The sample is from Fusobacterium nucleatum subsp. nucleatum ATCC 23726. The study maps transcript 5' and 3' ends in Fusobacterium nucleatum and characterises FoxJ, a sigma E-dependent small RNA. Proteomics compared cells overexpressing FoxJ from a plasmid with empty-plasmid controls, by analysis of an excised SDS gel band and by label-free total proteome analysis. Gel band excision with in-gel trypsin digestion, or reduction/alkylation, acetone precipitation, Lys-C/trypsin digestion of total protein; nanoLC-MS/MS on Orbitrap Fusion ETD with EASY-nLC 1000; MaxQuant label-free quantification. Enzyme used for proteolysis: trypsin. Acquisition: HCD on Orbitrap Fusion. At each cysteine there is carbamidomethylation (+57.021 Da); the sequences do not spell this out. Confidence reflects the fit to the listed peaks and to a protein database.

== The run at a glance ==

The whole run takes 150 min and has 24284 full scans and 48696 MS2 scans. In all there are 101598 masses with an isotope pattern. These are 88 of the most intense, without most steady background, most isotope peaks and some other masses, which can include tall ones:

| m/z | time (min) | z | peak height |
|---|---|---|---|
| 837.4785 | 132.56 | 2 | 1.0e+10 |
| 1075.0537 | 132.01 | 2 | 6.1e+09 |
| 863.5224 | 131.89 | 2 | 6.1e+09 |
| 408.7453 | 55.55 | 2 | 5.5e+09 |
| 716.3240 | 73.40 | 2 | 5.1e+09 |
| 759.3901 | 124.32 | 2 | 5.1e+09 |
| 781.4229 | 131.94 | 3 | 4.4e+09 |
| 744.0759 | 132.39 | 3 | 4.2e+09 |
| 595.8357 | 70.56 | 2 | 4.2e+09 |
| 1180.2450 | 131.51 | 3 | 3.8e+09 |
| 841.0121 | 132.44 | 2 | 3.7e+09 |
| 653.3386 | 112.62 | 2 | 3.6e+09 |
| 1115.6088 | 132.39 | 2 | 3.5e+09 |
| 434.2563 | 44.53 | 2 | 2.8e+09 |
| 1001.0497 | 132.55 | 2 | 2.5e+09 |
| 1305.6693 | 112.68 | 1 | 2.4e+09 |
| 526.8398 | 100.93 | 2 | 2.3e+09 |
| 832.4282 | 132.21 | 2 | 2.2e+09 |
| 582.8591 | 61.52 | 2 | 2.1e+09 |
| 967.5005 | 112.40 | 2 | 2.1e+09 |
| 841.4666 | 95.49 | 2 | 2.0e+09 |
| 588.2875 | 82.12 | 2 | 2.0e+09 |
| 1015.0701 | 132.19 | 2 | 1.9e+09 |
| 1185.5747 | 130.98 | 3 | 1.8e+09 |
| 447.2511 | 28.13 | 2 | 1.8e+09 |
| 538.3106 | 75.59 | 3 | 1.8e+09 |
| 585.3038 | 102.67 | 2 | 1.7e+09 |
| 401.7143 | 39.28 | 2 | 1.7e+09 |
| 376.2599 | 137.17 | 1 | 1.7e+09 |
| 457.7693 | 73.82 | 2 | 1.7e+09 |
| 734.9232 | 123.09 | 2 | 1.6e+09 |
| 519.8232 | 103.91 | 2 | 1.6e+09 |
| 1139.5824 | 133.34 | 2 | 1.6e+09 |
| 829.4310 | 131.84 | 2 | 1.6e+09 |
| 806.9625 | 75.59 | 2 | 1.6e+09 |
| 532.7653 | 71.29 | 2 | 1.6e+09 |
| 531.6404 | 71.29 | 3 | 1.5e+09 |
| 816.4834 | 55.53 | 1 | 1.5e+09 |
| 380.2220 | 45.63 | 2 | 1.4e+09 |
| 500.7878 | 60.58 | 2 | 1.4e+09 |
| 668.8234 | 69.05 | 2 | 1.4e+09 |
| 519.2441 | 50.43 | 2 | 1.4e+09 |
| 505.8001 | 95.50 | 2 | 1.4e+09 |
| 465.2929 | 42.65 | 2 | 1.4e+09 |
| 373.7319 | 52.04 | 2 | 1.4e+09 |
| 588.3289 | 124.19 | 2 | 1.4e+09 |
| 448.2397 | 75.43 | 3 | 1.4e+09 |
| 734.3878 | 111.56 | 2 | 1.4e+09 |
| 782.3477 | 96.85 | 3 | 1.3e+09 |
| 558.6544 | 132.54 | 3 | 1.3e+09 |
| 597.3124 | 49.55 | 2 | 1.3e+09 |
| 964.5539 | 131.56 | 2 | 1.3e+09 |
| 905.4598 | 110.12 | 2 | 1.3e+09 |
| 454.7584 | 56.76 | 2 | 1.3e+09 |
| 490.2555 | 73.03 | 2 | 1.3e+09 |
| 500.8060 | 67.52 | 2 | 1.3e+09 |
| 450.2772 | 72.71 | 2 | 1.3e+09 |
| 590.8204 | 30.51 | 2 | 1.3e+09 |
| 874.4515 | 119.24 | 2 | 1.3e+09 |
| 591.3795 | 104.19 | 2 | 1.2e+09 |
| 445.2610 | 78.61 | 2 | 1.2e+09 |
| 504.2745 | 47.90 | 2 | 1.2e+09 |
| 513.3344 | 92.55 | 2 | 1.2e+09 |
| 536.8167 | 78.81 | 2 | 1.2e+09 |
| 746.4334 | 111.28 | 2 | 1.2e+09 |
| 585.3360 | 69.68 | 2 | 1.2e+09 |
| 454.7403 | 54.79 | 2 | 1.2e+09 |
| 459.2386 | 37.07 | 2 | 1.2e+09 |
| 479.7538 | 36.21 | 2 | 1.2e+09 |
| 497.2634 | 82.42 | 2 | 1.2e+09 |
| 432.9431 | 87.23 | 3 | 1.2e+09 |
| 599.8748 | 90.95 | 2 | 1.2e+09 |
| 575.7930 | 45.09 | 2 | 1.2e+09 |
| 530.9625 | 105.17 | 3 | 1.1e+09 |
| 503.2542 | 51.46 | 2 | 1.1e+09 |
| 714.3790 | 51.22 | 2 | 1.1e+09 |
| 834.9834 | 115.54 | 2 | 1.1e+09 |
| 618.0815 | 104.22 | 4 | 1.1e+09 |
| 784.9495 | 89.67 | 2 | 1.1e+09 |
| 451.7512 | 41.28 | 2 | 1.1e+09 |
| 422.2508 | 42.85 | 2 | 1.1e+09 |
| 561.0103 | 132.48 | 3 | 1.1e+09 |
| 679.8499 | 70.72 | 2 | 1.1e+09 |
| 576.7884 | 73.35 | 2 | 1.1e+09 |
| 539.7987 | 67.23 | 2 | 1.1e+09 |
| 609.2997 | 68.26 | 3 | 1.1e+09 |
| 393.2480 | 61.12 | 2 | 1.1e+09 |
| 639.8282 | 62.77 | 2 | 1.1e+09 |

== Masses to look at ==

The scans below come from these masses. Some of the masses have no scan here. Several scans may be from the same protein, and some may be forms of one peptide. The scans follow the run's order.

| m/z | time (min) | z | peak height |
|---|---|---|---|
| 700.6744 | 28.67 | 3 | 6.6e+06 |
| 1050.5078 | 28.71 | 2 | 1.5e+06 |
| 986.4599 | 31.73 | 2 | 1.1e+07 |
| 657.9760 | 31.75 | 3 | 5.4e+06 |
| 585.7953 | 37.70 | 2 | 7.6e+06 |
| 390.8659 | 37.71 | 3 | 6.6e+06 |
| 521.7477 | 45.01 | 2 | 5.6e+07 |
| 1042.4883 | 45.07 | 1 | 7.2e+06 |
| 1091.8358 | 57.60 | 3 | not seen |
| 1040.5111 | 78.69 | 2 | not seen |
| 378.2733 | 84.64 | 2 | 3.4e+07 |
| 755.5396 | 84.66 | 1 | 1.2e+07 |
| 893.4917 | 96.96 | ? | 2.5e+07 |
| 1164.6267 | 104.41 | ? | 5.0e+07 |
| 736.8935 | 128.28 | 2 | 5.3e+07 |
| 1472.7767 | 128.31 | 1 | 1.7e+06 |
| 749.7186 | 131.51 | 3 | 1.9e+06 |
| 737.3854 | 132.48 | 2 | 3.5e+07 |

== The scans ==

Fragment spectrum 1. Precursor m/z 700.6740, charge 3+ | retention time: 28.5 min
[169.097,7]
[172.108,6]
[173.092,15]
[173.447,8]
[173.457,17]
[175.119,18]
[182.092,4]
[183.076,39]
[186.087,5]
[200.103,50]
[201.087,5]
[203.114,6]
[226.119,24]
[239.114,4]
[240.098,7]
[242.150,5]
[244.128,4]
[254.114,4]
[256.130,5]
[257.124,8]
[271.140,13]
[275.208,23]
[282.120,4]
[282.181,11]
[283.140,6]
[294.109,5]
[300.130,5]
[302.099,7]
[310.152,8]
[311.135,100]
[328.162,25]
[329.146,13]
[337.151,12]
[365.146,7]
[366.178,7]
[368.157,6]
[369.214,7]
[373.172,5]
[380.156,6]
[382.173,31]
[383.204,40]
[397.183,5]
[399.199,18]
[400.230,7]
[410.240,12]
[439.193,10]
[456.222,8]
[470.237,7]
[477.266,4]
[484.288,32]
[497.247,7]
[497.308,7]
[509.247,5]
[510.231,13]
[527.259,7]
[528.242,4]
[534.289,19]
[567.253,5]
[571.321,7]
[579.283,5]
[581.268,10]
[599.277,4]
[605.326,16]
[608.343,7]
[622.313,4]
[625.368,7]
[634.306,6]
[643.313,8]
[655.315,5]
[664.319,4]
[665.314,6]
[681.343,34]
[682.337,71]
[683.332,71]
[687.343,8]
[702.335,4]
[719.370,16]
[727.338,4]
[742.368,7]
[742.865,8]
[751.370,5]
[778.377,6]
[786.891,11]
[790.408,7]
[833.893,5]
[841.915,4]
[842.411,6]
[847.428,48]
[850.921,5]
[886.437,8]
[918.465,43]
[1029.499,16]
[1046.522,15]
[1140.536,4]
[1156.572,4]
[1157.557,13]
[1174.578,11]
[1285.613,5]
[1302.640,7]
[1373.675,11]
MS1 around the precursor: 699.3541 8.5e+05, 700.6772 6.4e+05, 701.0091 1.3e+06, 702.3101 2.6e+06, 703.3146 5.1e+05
Peak annotations:
275.208,y2
477.266,y4
534.289,y5
605.326,y6
719.370,y7
790.408,y8
847.428,y9
918.465,y10
1046.522,y11
1174.578,y12
1302.640,y13
1373.675,y14
687.343,y14²⁺
751.370,y15²⁺
786.891,y16²⁺
850.921,y17²⁺
886.437,y18²⁺
201.087,b2
329.146,b3
528.242,b5
599.277,b6
727.338,b7
1029.499,y11-NH3
1156.572,y12-H2O
1157.557,y12-NH3
579.283,y12-NH3²⁺
1285.613,y13-NH3
643.313,y13-NH3²⁺
742.368,y15-H2O²⁺
742.865,y15-NH3²⁺
778.377,y16-NH3²⁺
841.915,y17-H2O²⁺
842.411,y17-NH3²⁺
183.076,b2-H2O
311.135,b3-H2O
382.173,b4-H2O
510.231,b5-H2O
581.268,b6-H2O
173.092,a2
172.108,internal-AQ-CO
186.087,internal-AN
200.103,internal-AQ
244.128,internal-DK
257.124,internal-QQ
271.140,internal-AQA
328.162,internal-QAQ
399.199,internal-AQAQ
456.222,internal-QAQQ
First choice: EAQAQAQAQQQAGANAGSDKK
Assignment confidence: confident
Could also be: none in contention
Protein: a variant or close relative of Chaperone protein DnaK (dnaK, Q8RH05)

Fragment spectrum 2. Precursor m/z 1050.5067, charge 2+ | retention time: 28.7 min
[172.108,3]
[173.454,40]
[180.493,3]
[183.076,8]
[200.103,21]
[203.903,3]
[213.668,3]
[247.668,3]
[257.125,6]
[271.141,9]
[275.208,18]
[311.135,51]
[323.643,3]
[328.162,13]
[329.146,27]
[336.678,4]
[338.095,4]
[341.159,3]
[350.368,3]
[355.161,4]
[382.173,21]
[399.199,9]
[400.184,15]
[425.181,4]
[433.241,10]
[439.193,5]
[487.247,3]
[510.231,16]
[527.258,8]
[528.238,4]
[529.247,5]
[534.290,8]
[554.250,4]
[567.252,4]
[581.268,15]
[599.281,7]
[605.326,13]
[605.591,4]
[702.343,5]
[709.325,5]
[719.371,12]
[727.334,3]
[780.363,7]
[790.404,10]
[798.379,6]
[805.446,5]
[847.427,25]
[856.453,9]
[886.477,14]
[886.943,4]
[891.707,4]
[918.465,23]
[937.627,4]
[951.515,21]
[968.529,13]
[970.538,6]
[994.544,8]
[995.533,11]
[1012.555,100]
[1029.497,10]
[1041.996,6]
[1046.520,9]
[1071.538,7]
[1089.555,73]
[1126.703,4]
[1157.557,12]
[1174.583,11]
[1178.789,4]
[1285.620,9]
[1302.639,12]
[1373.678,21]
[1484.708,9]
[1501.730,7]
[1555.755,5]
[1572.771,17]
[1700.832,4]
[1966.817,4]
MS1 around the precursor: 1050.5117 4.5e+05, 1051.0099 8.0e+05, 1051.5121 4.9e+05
Same neutral mass as scan 1, in a different charge state and at about the same time. The peaks in common include scan 1's y7, y8, y9, y10, y11, y12, y13 and y14.
Peak annotations:
275.208,y2
534.290,y5
605.326,y6
719.371,y7
790.404,y8
847.427,y9
918.465,y10
1046.520,y11
1174.583,y12
1302.639,y13
1373.678,y14
1501.730,y15
1572.771,y16
1700.832,y17
329.146,b3
400.184,b4
528.238,b5
599.281,b6
727.334,b7
798.379,b8
702.343,y7-NH3
1029.497,y11-NH3
1157.557,y12-NH3
1285.620,y13-NH3
1484.708,y15-NH3
1555.755,y16-NH3
183.076,b2-H2O
311.135,b3-H2O
382.173,b4-H2O
510.231,b5-H2O
581.268,b6-H2O
709.325,b7-H2O
780.363,b8-H2O
1041.996,precursor-NH3²⁺
172.108,internal-AQ-CO
200.103,internal-AQ
257.125,internal-QQ
271.141,internal-AQA
328.162,internal-QAQ
399.199,internal-AQAQ
First choice: EAQAQAQAQQQAGANAGSDKK
Assignment confidence: confident
Could also be: none in contention
Protein: a variant or close relative of Chaperone protein DnaK (dnaK, Q8RH05)

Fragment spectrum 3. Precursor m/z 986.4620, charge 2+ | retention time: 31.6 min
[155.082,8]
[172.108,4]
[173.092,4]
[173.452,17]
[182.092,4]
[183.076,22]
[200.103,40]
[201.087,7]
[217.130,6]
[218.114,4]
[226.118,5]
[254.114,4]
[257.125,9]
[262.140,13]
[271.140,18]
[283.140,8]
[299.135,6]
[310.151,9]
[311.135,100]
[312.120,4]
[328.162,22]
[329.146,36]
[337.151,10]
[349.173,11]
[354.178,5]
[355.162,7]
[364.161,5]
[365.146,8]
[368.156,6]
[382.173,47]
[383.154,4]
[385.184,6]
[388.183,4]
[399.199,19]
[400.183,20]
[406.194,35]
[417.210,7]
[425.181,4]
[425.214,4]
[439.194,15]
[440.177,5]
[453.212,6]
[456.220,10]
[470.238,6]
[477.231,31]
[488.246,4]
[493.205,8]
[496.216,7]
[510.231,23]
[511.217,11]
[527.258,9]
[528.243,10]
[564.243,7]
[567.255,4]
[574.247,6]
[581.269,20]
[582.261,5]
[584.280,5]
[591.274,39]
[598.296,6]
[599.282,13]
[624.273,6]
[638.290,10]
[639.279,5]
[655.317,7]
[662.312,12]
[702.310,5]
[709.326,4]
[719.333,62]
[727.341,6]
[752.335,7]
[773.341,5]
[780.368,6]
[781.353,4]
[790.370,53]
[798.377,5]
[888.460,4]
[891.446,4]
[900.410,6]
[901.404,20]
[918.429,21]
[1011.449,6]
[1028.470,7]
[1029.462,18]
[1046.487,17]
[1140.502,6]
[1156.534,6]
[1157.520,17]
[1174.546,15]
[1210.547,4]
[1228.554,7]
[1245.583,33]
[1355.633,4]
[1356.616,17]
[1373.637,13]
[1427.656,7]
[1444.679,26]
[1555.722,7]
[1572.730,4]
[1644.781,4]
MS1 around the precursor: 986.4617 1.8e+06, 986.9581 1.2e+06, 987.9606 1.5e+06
Against scan 2, this peptide measures about 128.09 Da lighter. Shared peaks include scan 2's b3, b4, b5, b6, b7 and b8. Shifted by that mass: scan 2's y5 to 406.194 (y4 here), y6 to 477.231 (y5 here), y7 to 591.274 (y6 here), y8 to 662.312 (y7 here), y9 to 719.333 (y8 here).
Peak annotations:
262.140,y2
349.173,y3
406.194,y4
477.231,y5
591.274,y6
662.312,y7
719.333,y8
790.370,y9
918.429,y10
1046.487,y11
1174.546,y12
1245.583,y13
1373.637,y14
1444.679,y15
1572.730,y16
201.087,b2
329.146,b3
400.183,b4
528.243,b5
599.282,b6
727.341,b7
798.377,b8
388.183,y4-H2O
574.247,y6-NH3
702.310,y8-NH3
773.341,y9-NH3
900.410,y10-H2O
901.404,y10-NH3
1028.470,y11-H2O
1029.462,y11-NH3
1156.534,y12-H2O
1157.520,y12-NH3
1228.554,y13-NH3
1355.633,y14-H2O
1356.616,y14-NH3
1427.656,y15-NH3
1555.722,y16-NH3
183.076,b2-H2O
311.135,b3-H2O
312.120,b3-NH3
382.173,b4-H2O
383.154,b4-NH3
510.231,b5-H2O
511.217,b5-NH3
581.269,b6-H2O
709.326,b7-H2O
780.368,b8-H2O
781.353,b8-NH3
173.092,a2
172.108,internal-AQ-CO
200.103,internal-AQ
257.125,internal-QQ
271.140,internal-AQA
328.162,internal-QAQ
385.184,internal-QQQ
399.199,internal-AQAQ
456.220,internal-QAQQ
First choice: EAQAQAQAQQQAGANAGSDK
Assignment confidence: confident
Could also be: none in contention
Protein: a variant or close relative of Chaperone protein DnaK (dnaK, Q8RH05)

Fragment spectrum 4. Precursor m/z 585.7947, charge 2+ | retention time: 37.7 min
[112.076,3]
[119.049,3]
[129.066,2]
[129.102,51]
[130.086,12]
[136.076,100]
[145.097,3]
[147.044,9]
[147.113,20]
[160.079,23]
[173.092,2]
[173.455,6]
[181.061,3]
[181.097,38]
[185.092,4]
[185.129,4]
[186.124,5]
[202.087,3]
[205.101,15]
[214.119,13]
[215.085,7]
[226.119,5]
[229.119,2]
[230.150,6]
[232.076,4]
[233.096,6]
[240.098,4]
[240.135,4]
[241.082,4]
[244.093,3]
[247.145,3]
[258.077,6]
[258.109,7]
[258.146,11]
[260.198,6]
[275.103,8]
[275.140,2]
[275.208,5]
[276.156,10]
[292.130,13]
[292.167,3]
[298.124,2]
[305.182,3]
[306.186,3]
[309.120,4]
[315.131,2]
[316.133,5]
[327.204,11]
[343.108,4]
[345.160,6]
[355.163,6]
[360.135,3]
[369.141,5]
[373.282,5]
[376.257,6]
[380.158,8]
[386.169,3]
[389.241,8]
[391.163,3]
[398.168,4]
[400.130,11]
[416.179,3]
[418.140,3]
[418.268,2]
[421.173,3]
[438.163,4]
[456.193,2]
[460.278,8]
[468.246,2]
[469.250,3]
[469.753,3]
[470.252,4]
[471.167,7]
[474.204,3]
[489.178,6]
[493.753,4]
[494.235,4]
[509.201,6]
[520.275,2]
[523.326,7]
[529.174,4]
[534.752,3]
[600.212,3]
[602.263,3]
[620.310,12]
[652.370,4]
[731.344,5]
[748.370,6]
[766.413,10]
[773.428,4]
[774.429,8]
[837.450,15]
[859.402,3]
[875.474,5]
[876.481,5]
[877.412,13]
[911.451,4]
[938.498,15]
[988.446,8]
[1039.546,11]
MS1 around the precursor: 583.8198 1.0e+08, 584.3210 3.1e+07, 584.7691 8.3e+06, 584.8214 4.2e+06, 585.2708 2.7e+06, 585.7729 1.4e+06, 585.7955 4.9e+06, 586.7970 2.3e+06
Peak annotations:
147.113,y1
275.208,y2
376.257,y3
523.326,y4
652.370,y5
766.413,y6
837.450,y7
938.498,y8
469.753,y8²⁺
1039.546,y9
520.275,y9²⁺
233.096,b2
129.102,y1-H2O
130.086,y1-NH3
215.085,b2-H2O
316.133,b3-H2O
205.101,a2
First choice: MTTANEFTKK
Assignment confidence: confident
Could also be: none in contention
Protein: phosphoenolpyruvate--glycerone phosphotransferase (dhaK, D5RCT7)
Likely co-fragmented peptide: YQEQCAIEK/2 at m/z 584.77, with y2 276.156, b2 292.130, y3 389.241, b3 421.173, y4 460.278, y5 620.310, y6 748.370, y7 877.412

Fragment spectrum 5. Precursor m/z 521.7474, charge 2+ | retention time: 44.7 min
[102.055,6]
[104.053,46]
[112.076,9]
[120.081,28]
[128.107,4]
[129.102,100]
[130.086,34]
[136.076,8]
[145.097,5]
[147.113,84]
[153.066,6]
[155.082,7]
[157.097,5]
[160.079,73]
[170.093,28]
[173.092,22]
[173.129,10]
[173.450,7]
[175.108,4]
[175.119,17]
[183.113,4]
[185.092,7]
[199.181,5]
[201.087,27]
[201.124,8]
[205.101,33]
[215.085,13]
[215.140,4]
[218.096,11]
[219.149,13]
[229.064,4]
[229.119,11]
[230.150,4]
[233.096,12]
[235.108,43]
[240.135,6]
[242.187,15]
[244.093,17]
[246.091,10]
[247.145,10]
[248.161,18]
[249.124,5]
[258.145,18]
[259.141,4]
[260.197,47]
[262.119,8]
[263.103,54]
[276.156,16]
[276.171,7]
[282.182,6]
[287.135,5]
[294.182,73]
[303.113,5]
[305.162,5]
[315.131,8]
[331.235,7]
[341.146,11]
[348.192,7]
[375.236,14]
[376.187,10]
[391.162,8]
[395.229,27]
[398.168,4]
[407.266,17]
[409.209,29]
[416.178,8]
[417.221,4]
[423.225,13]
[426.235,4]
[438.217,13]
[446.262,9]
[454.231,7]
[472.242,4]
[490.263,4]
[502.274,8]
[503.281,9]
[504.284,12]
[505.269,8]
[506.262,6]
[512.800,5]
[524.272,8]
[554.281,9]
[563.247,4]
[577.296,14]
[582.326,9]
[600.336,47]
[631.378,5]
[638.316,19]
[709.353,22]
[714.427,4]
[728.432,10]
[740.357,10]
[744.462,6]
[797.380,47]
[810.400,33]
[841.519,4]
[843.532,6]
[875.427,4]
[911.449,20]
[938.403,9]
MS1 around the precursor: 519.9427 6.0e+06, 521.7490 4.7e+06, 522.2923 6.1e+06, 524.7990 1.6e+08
Compared with scan 4, the neutral mass is about 128.09 Da lighter. Shared peaks include scan 4's b2 and y1. Shifted by that mass: that scan's y3 to 248.161 (y2 here), y4 to 395.229 (y3 here), y5 to 524.272 (y4 here), y6 to 638.316 (y5 here), y7 to 709.353 (y6 here).
Peak annotations:
147.113,y1
248.161,y2
395.229,y3
524.272,y4
638.316,y5
709.353,y6
810.400,y7
911.449,y8
233.096,b2
129.102,y1-H2O
130.086,y1-NH3
230.150,y2-H2O
506.262,y4-H2O
215.085,b2-H2O
205.101,a2
287.135,internal-TAN
315.131,internal-ANE
391.162,internal-NEF
416.178,internal-TANE
102.055,imm. E
104.053,imm. M
120.081,imm. F
First choice: MTTANEFTK
Assignment confidence: confident
Could also be: none in contention
Protein: phosphoenolpyruvate--glycerone phosphotransferase (dhaK, D5RCT7)

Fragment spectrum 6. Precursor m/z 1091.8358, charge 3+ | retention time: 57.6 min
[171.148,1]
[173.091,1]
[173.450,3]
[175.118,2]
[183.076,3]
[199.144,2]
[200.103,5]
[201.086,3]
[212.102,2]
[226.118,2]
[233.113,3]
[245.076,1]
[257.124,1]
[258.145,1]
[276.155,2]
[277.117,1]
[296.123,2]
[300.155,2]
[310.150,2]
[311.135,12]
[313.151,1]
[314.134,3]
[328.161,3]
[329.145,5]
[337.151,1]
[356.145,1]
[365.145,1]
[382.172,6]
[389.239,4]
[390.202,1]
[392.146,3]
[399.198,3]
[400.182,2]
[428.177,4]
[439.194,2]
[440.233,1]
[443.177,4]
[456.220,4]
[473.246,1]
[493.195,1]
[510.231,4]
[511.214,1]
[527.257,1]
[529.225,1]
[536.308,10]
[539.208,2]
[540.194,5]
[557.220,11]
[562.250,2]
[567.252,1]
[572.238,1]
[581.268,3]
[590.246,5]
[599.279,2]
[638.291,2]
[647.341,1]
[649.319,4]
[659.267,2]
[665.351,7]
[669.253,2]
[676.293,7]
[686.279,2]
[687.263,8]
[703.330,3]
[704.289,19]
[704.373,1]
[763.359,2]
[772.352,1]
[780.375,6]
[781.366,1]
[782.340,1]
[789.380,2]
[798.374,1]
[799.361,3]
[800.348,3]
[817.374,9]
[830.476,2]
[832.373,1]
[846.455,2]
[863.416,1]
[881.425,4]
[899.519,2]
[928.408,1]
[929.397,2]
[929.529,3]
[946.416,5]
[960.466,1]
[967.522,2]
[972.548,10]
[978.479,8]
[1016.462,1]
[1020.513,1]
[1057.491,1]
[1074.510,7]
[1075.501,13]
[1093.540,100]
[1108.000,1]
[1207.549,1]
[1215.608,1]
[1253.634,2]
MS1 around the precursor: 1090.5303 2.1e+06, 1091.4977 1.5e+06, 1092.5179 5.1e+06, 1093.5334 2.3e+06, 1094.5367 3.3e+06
Peak annotations:
233.113,y2
781.366,y14²⁺
946.416,y18²⁺
201.086,b2
329.145,b3
400.182,b4
599.279,b6
798.374,b8
772.352,y14-H2O²⁺
183.076,b2-H2O
311.135,b3-H2O
382.172,b4-H2O
510.231,b5-H2O
511.214,b5-NH3
581.268,b6-H2O
173.091,a2
First choice: EAQAQAQAQQQAGAN(deam)AGSDKKDEDVAEAEVVD picked at isotope +1
Assignment confidence: possible
Could also be: EAQAQAQAQQQAGANAGSDKKDEDVAEAEVVD picked at isotope +2, unlikely
Deamidation and a 13C precursor both add about 1 Da.
Protein: a variant or close relative of Chaperone protein DnaK (dnaK, Q8RH05), if the peptide is right

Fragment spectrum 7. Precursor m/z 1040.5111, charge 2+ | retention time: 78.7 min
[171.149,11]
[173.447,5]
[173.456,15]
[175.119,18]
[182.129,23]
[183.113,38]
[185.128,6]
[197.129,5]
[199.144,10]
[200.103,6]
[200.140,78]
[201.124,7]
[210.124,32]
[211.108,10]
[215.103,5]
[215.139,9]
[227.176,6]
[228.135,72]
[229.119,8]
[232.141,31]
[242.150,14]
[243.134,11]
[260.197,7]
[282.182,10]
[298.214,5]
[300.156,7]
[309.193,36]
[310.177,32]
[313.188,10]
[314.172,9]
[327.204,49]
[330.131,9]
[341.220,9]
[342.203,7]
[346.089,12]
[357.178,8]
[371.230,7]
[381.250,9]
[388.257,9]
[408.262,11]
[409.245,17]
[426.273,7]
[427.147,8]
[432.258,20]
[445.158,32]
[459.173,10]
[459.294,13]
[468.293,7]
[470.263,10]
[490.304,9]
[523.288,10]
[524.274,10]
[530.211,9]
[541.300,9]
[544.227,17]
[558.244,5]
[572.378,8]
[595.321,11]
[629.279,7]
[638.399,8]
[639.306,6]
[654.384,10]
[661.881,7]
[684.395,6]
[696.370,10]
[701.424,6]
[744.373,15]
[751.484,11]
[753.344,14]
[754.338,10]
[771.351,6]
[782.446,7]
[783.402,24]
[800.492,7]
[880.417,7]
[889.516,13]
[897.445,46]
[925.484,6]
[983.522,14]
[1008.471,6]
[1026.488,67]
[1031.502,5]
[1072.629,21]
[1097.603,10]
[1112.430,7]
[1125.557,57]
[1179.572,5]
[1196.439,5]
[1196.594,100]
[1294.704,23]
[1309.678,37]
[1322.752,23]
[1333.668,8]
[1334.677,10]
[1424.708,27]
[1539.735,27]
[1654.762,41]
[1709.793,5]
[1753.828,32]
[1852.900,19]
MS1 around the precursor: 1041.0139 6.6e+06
Peak annotations:
175.119,y1
232.141,y2
432.258,y4
595.321,y5
696.370,y6
783.402,y7
897.445,y8
1026.488,y9
1125.557,y10
1196.594,y11
1309.678,y12
1424.708,y13
1539.735,y14
1654.762,y15
1753.828,y16
1852.900,y17
228.135,b2
327.204,b3
426.273,b4
541.300,b5
771.351,b7
880.417,y8-NH3
1008.471,y9-H2O
1179.572,y11-NH3
210.124,b2-H2O
211.108,b2-NH3
309.193,b3-H2O
310.177,b3-NH3
408.262,b4-H2O
409.245,b4-NH3
523.288,b5-H2O
524.274,b5-NH3
639.306,b6-NH3
753.344,b7-H2O
200.140,a2
1031.502,precursor-H2O²⁺
171.149,internal-VV-CO
183.113,internal-TV-H2O
185.128,internal-IA
199.144,internal-VV
201.124,internal-TV
215.103,internal-VD
229.119,internal-DI
298.214,internal-VVV
300.156,internal-DIA
314.172,internal-VVD
330.131,internal-VDD
346.089,internal-DDD
445.158,internal-VDDD
459.173,internal-DDDI
First choice: QVVVDDDIAVENSTYTVGR
Assignment confidence: confident
Could also be: none in contention
Protein: phosphoenolpyruvate--glycerone phosphotransferase (dhaK, D5RCT7)

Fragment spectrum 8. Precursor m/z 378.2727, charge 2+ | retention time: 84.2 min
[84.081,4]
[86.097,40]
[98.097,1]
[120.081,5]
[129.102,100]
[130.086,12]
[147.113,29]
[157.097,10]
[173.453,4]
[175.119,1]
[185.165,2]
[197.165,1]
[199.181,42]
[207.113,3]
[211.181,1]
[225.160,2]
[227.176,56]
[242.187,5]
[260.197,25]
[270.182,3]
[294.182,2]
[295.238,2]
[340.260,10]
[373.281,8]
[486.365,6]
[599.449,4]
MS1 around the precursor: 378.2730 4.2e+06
Peak annotations:
147.113,y1
260.197,y2
373.281,y3
486.365,y4
599.449,y5
157.097,b2
270.182,b3
130.086,y1-NH3
129.102,a2
242.187,a3
199.181,internal-LL-CO
227.176,internal-LL
340.260,internal-LLI
84.081,imm. K-NH3
86.097,imm. L/I
First choice: GVLLIIK
Assignment confidence: confident
Could also be: none in contention
Protein: phosphoenolpyruvate--glycerone phosphotransferase (dhaK, D5RCT7)

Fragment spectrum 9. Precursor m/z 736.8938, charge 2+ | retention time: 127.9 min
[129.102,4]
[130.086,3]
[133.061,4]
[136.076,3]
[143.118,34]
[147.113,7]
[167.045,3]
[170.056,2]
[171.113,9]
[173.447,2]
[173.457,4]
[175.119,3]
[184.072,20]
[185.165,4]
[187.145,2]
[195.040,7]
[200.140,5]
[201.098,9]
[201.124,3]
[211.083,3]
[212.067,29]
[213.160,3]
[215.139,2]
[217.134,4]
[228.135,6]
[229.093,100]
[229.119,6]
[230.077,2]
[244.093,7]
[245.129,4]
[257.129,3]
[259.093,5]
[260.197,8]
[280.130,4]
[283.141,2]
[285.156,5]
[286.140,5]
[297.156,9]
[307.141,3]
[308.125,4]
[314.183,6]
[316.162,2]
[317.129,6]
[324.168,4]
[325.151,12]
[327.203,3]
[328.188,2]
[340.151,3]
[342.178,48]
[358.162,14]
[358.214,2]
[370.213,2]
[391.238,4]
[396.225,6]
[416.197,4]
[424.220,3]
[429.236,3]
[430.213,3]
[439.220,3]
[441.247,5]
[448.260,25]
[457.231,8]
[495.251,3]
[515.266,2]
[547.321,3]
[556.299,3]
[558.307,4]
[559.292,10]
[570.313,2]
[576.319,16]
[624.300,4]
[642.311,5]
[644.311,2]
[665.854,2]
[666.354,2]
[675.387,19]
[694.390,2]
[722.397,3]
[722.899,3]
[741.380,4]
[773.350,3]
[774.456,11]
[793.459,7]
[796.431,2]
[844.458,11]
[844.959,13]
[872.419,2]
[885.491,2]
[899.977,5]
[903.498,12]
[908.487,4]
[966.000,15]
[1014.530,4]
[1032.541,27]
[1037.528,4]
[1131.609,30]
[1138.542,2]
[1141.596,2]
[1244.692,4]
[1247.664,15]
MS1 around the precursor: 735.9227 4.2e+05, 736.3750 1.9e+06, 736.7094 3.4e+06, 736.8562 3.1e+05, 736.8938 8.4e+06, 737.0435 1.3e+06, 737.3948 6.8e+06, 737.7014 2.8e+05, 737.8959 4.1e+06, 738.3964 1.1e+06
Peak annotations:
147.113,y1
260.197,y2
391.238,y3
448.260,y4
576.319,y5
675.387,y6
774.456,y7
903.498,y8
1032.541,y9
1131.609,y10
1244.692,y11
229.093,b2
342.178,b3
441.247,b4
129.102,y1-H2O
130.086,y1-NH3
559.292,y5-NH3
885.491,y8-H2O
1014.530,y9-H2O
211.083,b2-H2O
212.067,b2-NH3
324.168,b3-H2O
325.151,b3-NH3
424.220,b4-NH3
201.098,a2
314.183,a3
185.165,internal-IV-CO
200.140,internal-NI-CO
201.124,internal-VE-CO
213.160,internal-IV
228.135,internal-NI
229.119,internal-VE
259.093,internal-EE
285.156,internal-VQG
317.129,internal-QGM
327.203,internal-NIV
328.188,internal-EVV
340.151,internal-VEE-H2O
358.162,internal-VEE
416.197,internal-VQGM
430.213,internal-QGMI
457.231,internal-VEEV
First choice: NNIVEEVVQGMIK
Assignment confidence: confident
Could also be: none in contention
Protein: phosphoenolpyruvate--glycerone phosphotransferase (dhaK, D5RCT7)

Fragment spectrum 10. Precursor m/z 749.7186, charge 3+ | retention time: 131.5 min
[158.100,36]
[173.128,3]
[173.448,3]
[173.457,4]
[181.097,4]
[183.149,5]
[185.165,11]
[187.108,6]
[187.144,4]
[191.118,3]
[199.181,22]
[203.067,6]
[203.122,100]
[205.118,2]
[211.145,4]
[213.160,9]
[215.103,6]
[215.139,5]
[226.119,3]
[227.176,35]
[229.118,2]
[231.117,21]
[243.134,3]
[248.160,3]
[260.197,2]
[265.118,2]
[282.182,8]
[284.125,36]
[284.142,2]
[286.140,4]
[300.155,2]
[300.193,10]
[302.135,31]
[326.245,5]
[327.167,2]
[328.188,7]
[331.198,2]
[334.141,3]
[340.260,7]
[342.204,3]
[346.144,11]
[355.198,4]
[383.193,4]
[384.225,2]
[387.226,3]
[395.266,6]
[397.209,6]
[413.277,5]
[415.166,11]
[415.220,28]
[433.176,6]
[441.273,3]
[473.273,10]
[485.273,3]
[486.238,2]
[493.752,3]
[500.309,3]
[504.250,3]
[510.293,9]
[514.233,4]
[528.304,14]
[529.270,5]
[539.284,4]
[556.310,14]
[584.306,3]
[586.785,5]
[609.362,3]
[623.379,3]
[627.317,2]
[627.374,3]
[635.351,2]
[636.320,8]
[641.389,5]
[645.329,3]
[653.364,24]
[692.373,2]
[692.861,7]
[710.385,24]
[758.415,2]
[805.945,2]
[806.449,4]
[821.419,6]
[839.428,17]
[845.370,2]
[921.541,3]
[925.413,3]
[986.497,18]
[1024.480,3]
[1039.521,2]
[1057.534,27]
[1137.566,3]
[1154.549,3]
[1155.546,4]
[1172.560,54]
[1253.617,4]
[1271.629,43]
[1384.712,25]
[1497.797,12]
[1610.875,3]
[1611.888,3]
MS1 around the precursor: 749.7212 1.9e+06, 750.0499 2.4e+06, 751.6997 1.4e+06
Peak annotations:
260.197,y2
187.144,y3²⁺
921.541,y9
584.306,y11²⁺
215.139,b2
485.273,b5
First choice: TLVGNYMTSLDMGGFSISLLK
Assignment confidence: probable
Could also be: none in contention
Protein: phosphoenolpyruvate--glycerone phosphotransferase (dhaK, D5RCT7)

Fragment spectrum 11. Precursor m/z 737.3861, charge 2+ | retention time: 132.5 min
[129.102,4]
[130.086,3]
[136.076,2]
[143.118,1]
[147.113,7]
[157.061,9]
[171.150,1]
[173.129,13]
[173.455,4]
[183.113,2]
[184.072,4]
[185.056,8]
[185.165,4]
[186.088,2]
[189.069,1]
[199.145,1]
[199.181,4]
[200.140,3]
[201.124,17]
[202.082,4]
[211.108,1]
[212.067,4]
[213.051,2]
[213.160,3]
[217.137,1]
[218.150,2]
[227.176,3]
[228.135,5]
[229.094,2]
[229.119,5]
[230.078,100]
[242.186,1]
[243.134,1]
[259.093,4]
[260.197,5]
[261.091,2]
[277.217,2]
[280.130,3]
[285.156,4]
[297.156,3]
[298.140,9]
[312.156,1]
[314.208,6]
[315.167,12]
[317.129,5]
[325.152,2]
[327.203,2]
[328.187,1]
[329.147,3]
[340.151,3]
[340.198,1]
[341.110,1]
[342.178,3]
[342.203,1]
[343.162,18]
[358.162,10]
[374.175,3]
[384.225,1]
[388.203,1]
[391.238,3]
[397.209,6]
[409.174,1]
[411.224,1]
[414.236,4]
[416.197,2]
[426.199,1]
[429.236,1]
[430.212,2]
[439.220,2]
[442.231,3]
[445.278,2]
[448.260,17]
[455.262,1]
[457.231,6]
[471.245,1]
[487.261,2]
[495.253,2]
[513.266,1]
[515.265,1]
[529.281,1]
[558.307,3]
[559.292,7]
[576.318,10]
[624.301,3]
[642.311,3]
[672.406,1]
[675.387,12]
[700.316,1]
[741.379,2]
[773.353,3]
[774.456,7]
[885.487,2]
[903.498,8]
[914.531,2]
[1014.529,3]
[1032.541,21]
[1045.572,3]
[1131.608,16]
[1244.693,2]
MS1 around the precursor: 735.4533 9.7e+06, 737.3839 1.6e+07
Relative to scan 9, the neutral mass is about 0.98 Da heavier. Shared peaks include scan 9's y4, y5, y6, y7, y8, y9, y10 and y11. Shifted by that mass: scan 9's b2 to 230.078, b3 to 343.162, b4 to 442.231.
Peak annotations:
147.113,y1
260.197,y2
391.238,y3
448.260,y4
576.318,y5
675.387,y6
774.456,y7
903.498,y8
1032.541,y9
1131.608,y10
1244.693,y11
230.078,b2
343.162,b3
442.231,b4
700.316,b6
129.102,y1-H2O
130.086,y1-NH3
242.186,y2-H2O
559.292,y5-NH3
885.487,y8-H2O
1014.529,y9-H2O
212.067,b2-H2O
213.051,b2-NH3
325.152,b3-H2O
202.082,a2
315.167,a3
414.236,a4
171.150,internal-VV-CO
185.165,internal-IV-CO
186.088,internal-QG
189.069,internal-GM
199.145,internal-VV
200.140,internal-NI-CO
201.124,internal-VE-CO
211.108,internal-VE-H2O
213.160,internal-IV
228.135,internal-NI
229.119,internal-VE
259.093,internal-EE
285.156,internal-VQG
317.129,internal-QGM
327.203,internal-NIV
328.187,internal-EVV
340.151,internal-VEE-H2O
342.203,internal-IVE
358.162,internal-VEE
384.225,internal-VVQG
416.197,internal-VQGM
430.212,internal-QGMI
457.231,internal-VEEV
471.245,internal-IVEE
First choice: N(deam)NIVEEVVQGMIK
Assignment confidence: possible
Could also be: NN(deam)IVEEVVQGMIK, possible
These differ only in where the modification sits.
Protein: phosphoenolpyruvate--glycerone phosphotransferase (dhaK, D5RCT7)

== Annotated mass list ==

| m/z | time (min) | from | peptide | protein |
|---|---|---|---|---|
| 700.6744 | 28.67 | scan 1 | EAQAQAQAQQQAGANAGSDKK | a variant or close relative of dnaK |
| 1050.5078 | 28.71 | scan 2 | EAQAQAQAQQQAGANAGSDKK | a variant or close relative of dnaK |
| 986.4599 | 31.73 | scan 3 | EAQAQAQAQQQAGANAGSDK | a variant or close relative of dnaK |
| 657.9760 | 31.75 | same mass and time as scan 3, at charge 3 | EAQAQAQAQQQAGANAGSDK | a variant or close relative of dnaK |
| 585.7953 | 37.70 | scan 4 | MTTANEFTKK | dhaK |
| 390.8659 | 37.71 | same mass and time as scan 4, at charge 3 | MTTANEFTKK | dhaK |
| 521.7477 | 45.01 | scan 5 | MTTANEFTK | dhaK |
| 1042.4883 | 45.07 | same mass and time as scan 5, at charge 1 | MTTANEFTK | dhaK |
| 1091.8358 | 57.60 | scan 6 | EAQAQAQAQQQAGAN(deam)AGSDKKDEDVAEAEVVD picked at isotope +1 (uncertain) | a variant or close relative of dnaK, if the peptide is right |
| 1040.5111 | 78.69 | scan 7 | QVVVDDDIAVENSTYTVGR | dhaK |
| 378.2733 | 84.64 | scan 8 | GVLLIIK | dhaK |
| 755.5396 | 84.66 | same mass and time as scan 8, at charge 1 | GVLLIIK | dhaK |
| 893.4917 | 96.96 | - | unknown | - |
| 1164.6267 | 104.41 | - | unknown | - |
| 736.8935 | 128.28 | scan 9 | NNIVEEVVQGMIK | dhaK |
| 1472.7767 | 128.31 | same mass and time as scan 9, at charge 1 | NNIVEEVVQGMIK | dhaK |
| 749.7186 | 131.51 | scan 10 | TLVGNYMTSLDMGGFSISLLK | dhaK |
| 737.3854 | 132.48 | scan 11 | N(deam)NIVEEVVQGMIK (site uncertain) | dhaK |

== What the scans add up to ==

- Scans 1, 2 and 3: 2 peptides of Chaperone protein DnaK (dnaK, Q8RH05) or of its close relatives. Scan 6 may belong here too.
- Scans 4, 5, 7, 8, 9, 10 and 11: 6 peptides of phosphoenolpyruvate--glycerone phosphotransferase (dhaK, D5RCT7). These scans cover residues 9-21, 98-104, 129-147, 228-237 and 290-310 of its 328 residues.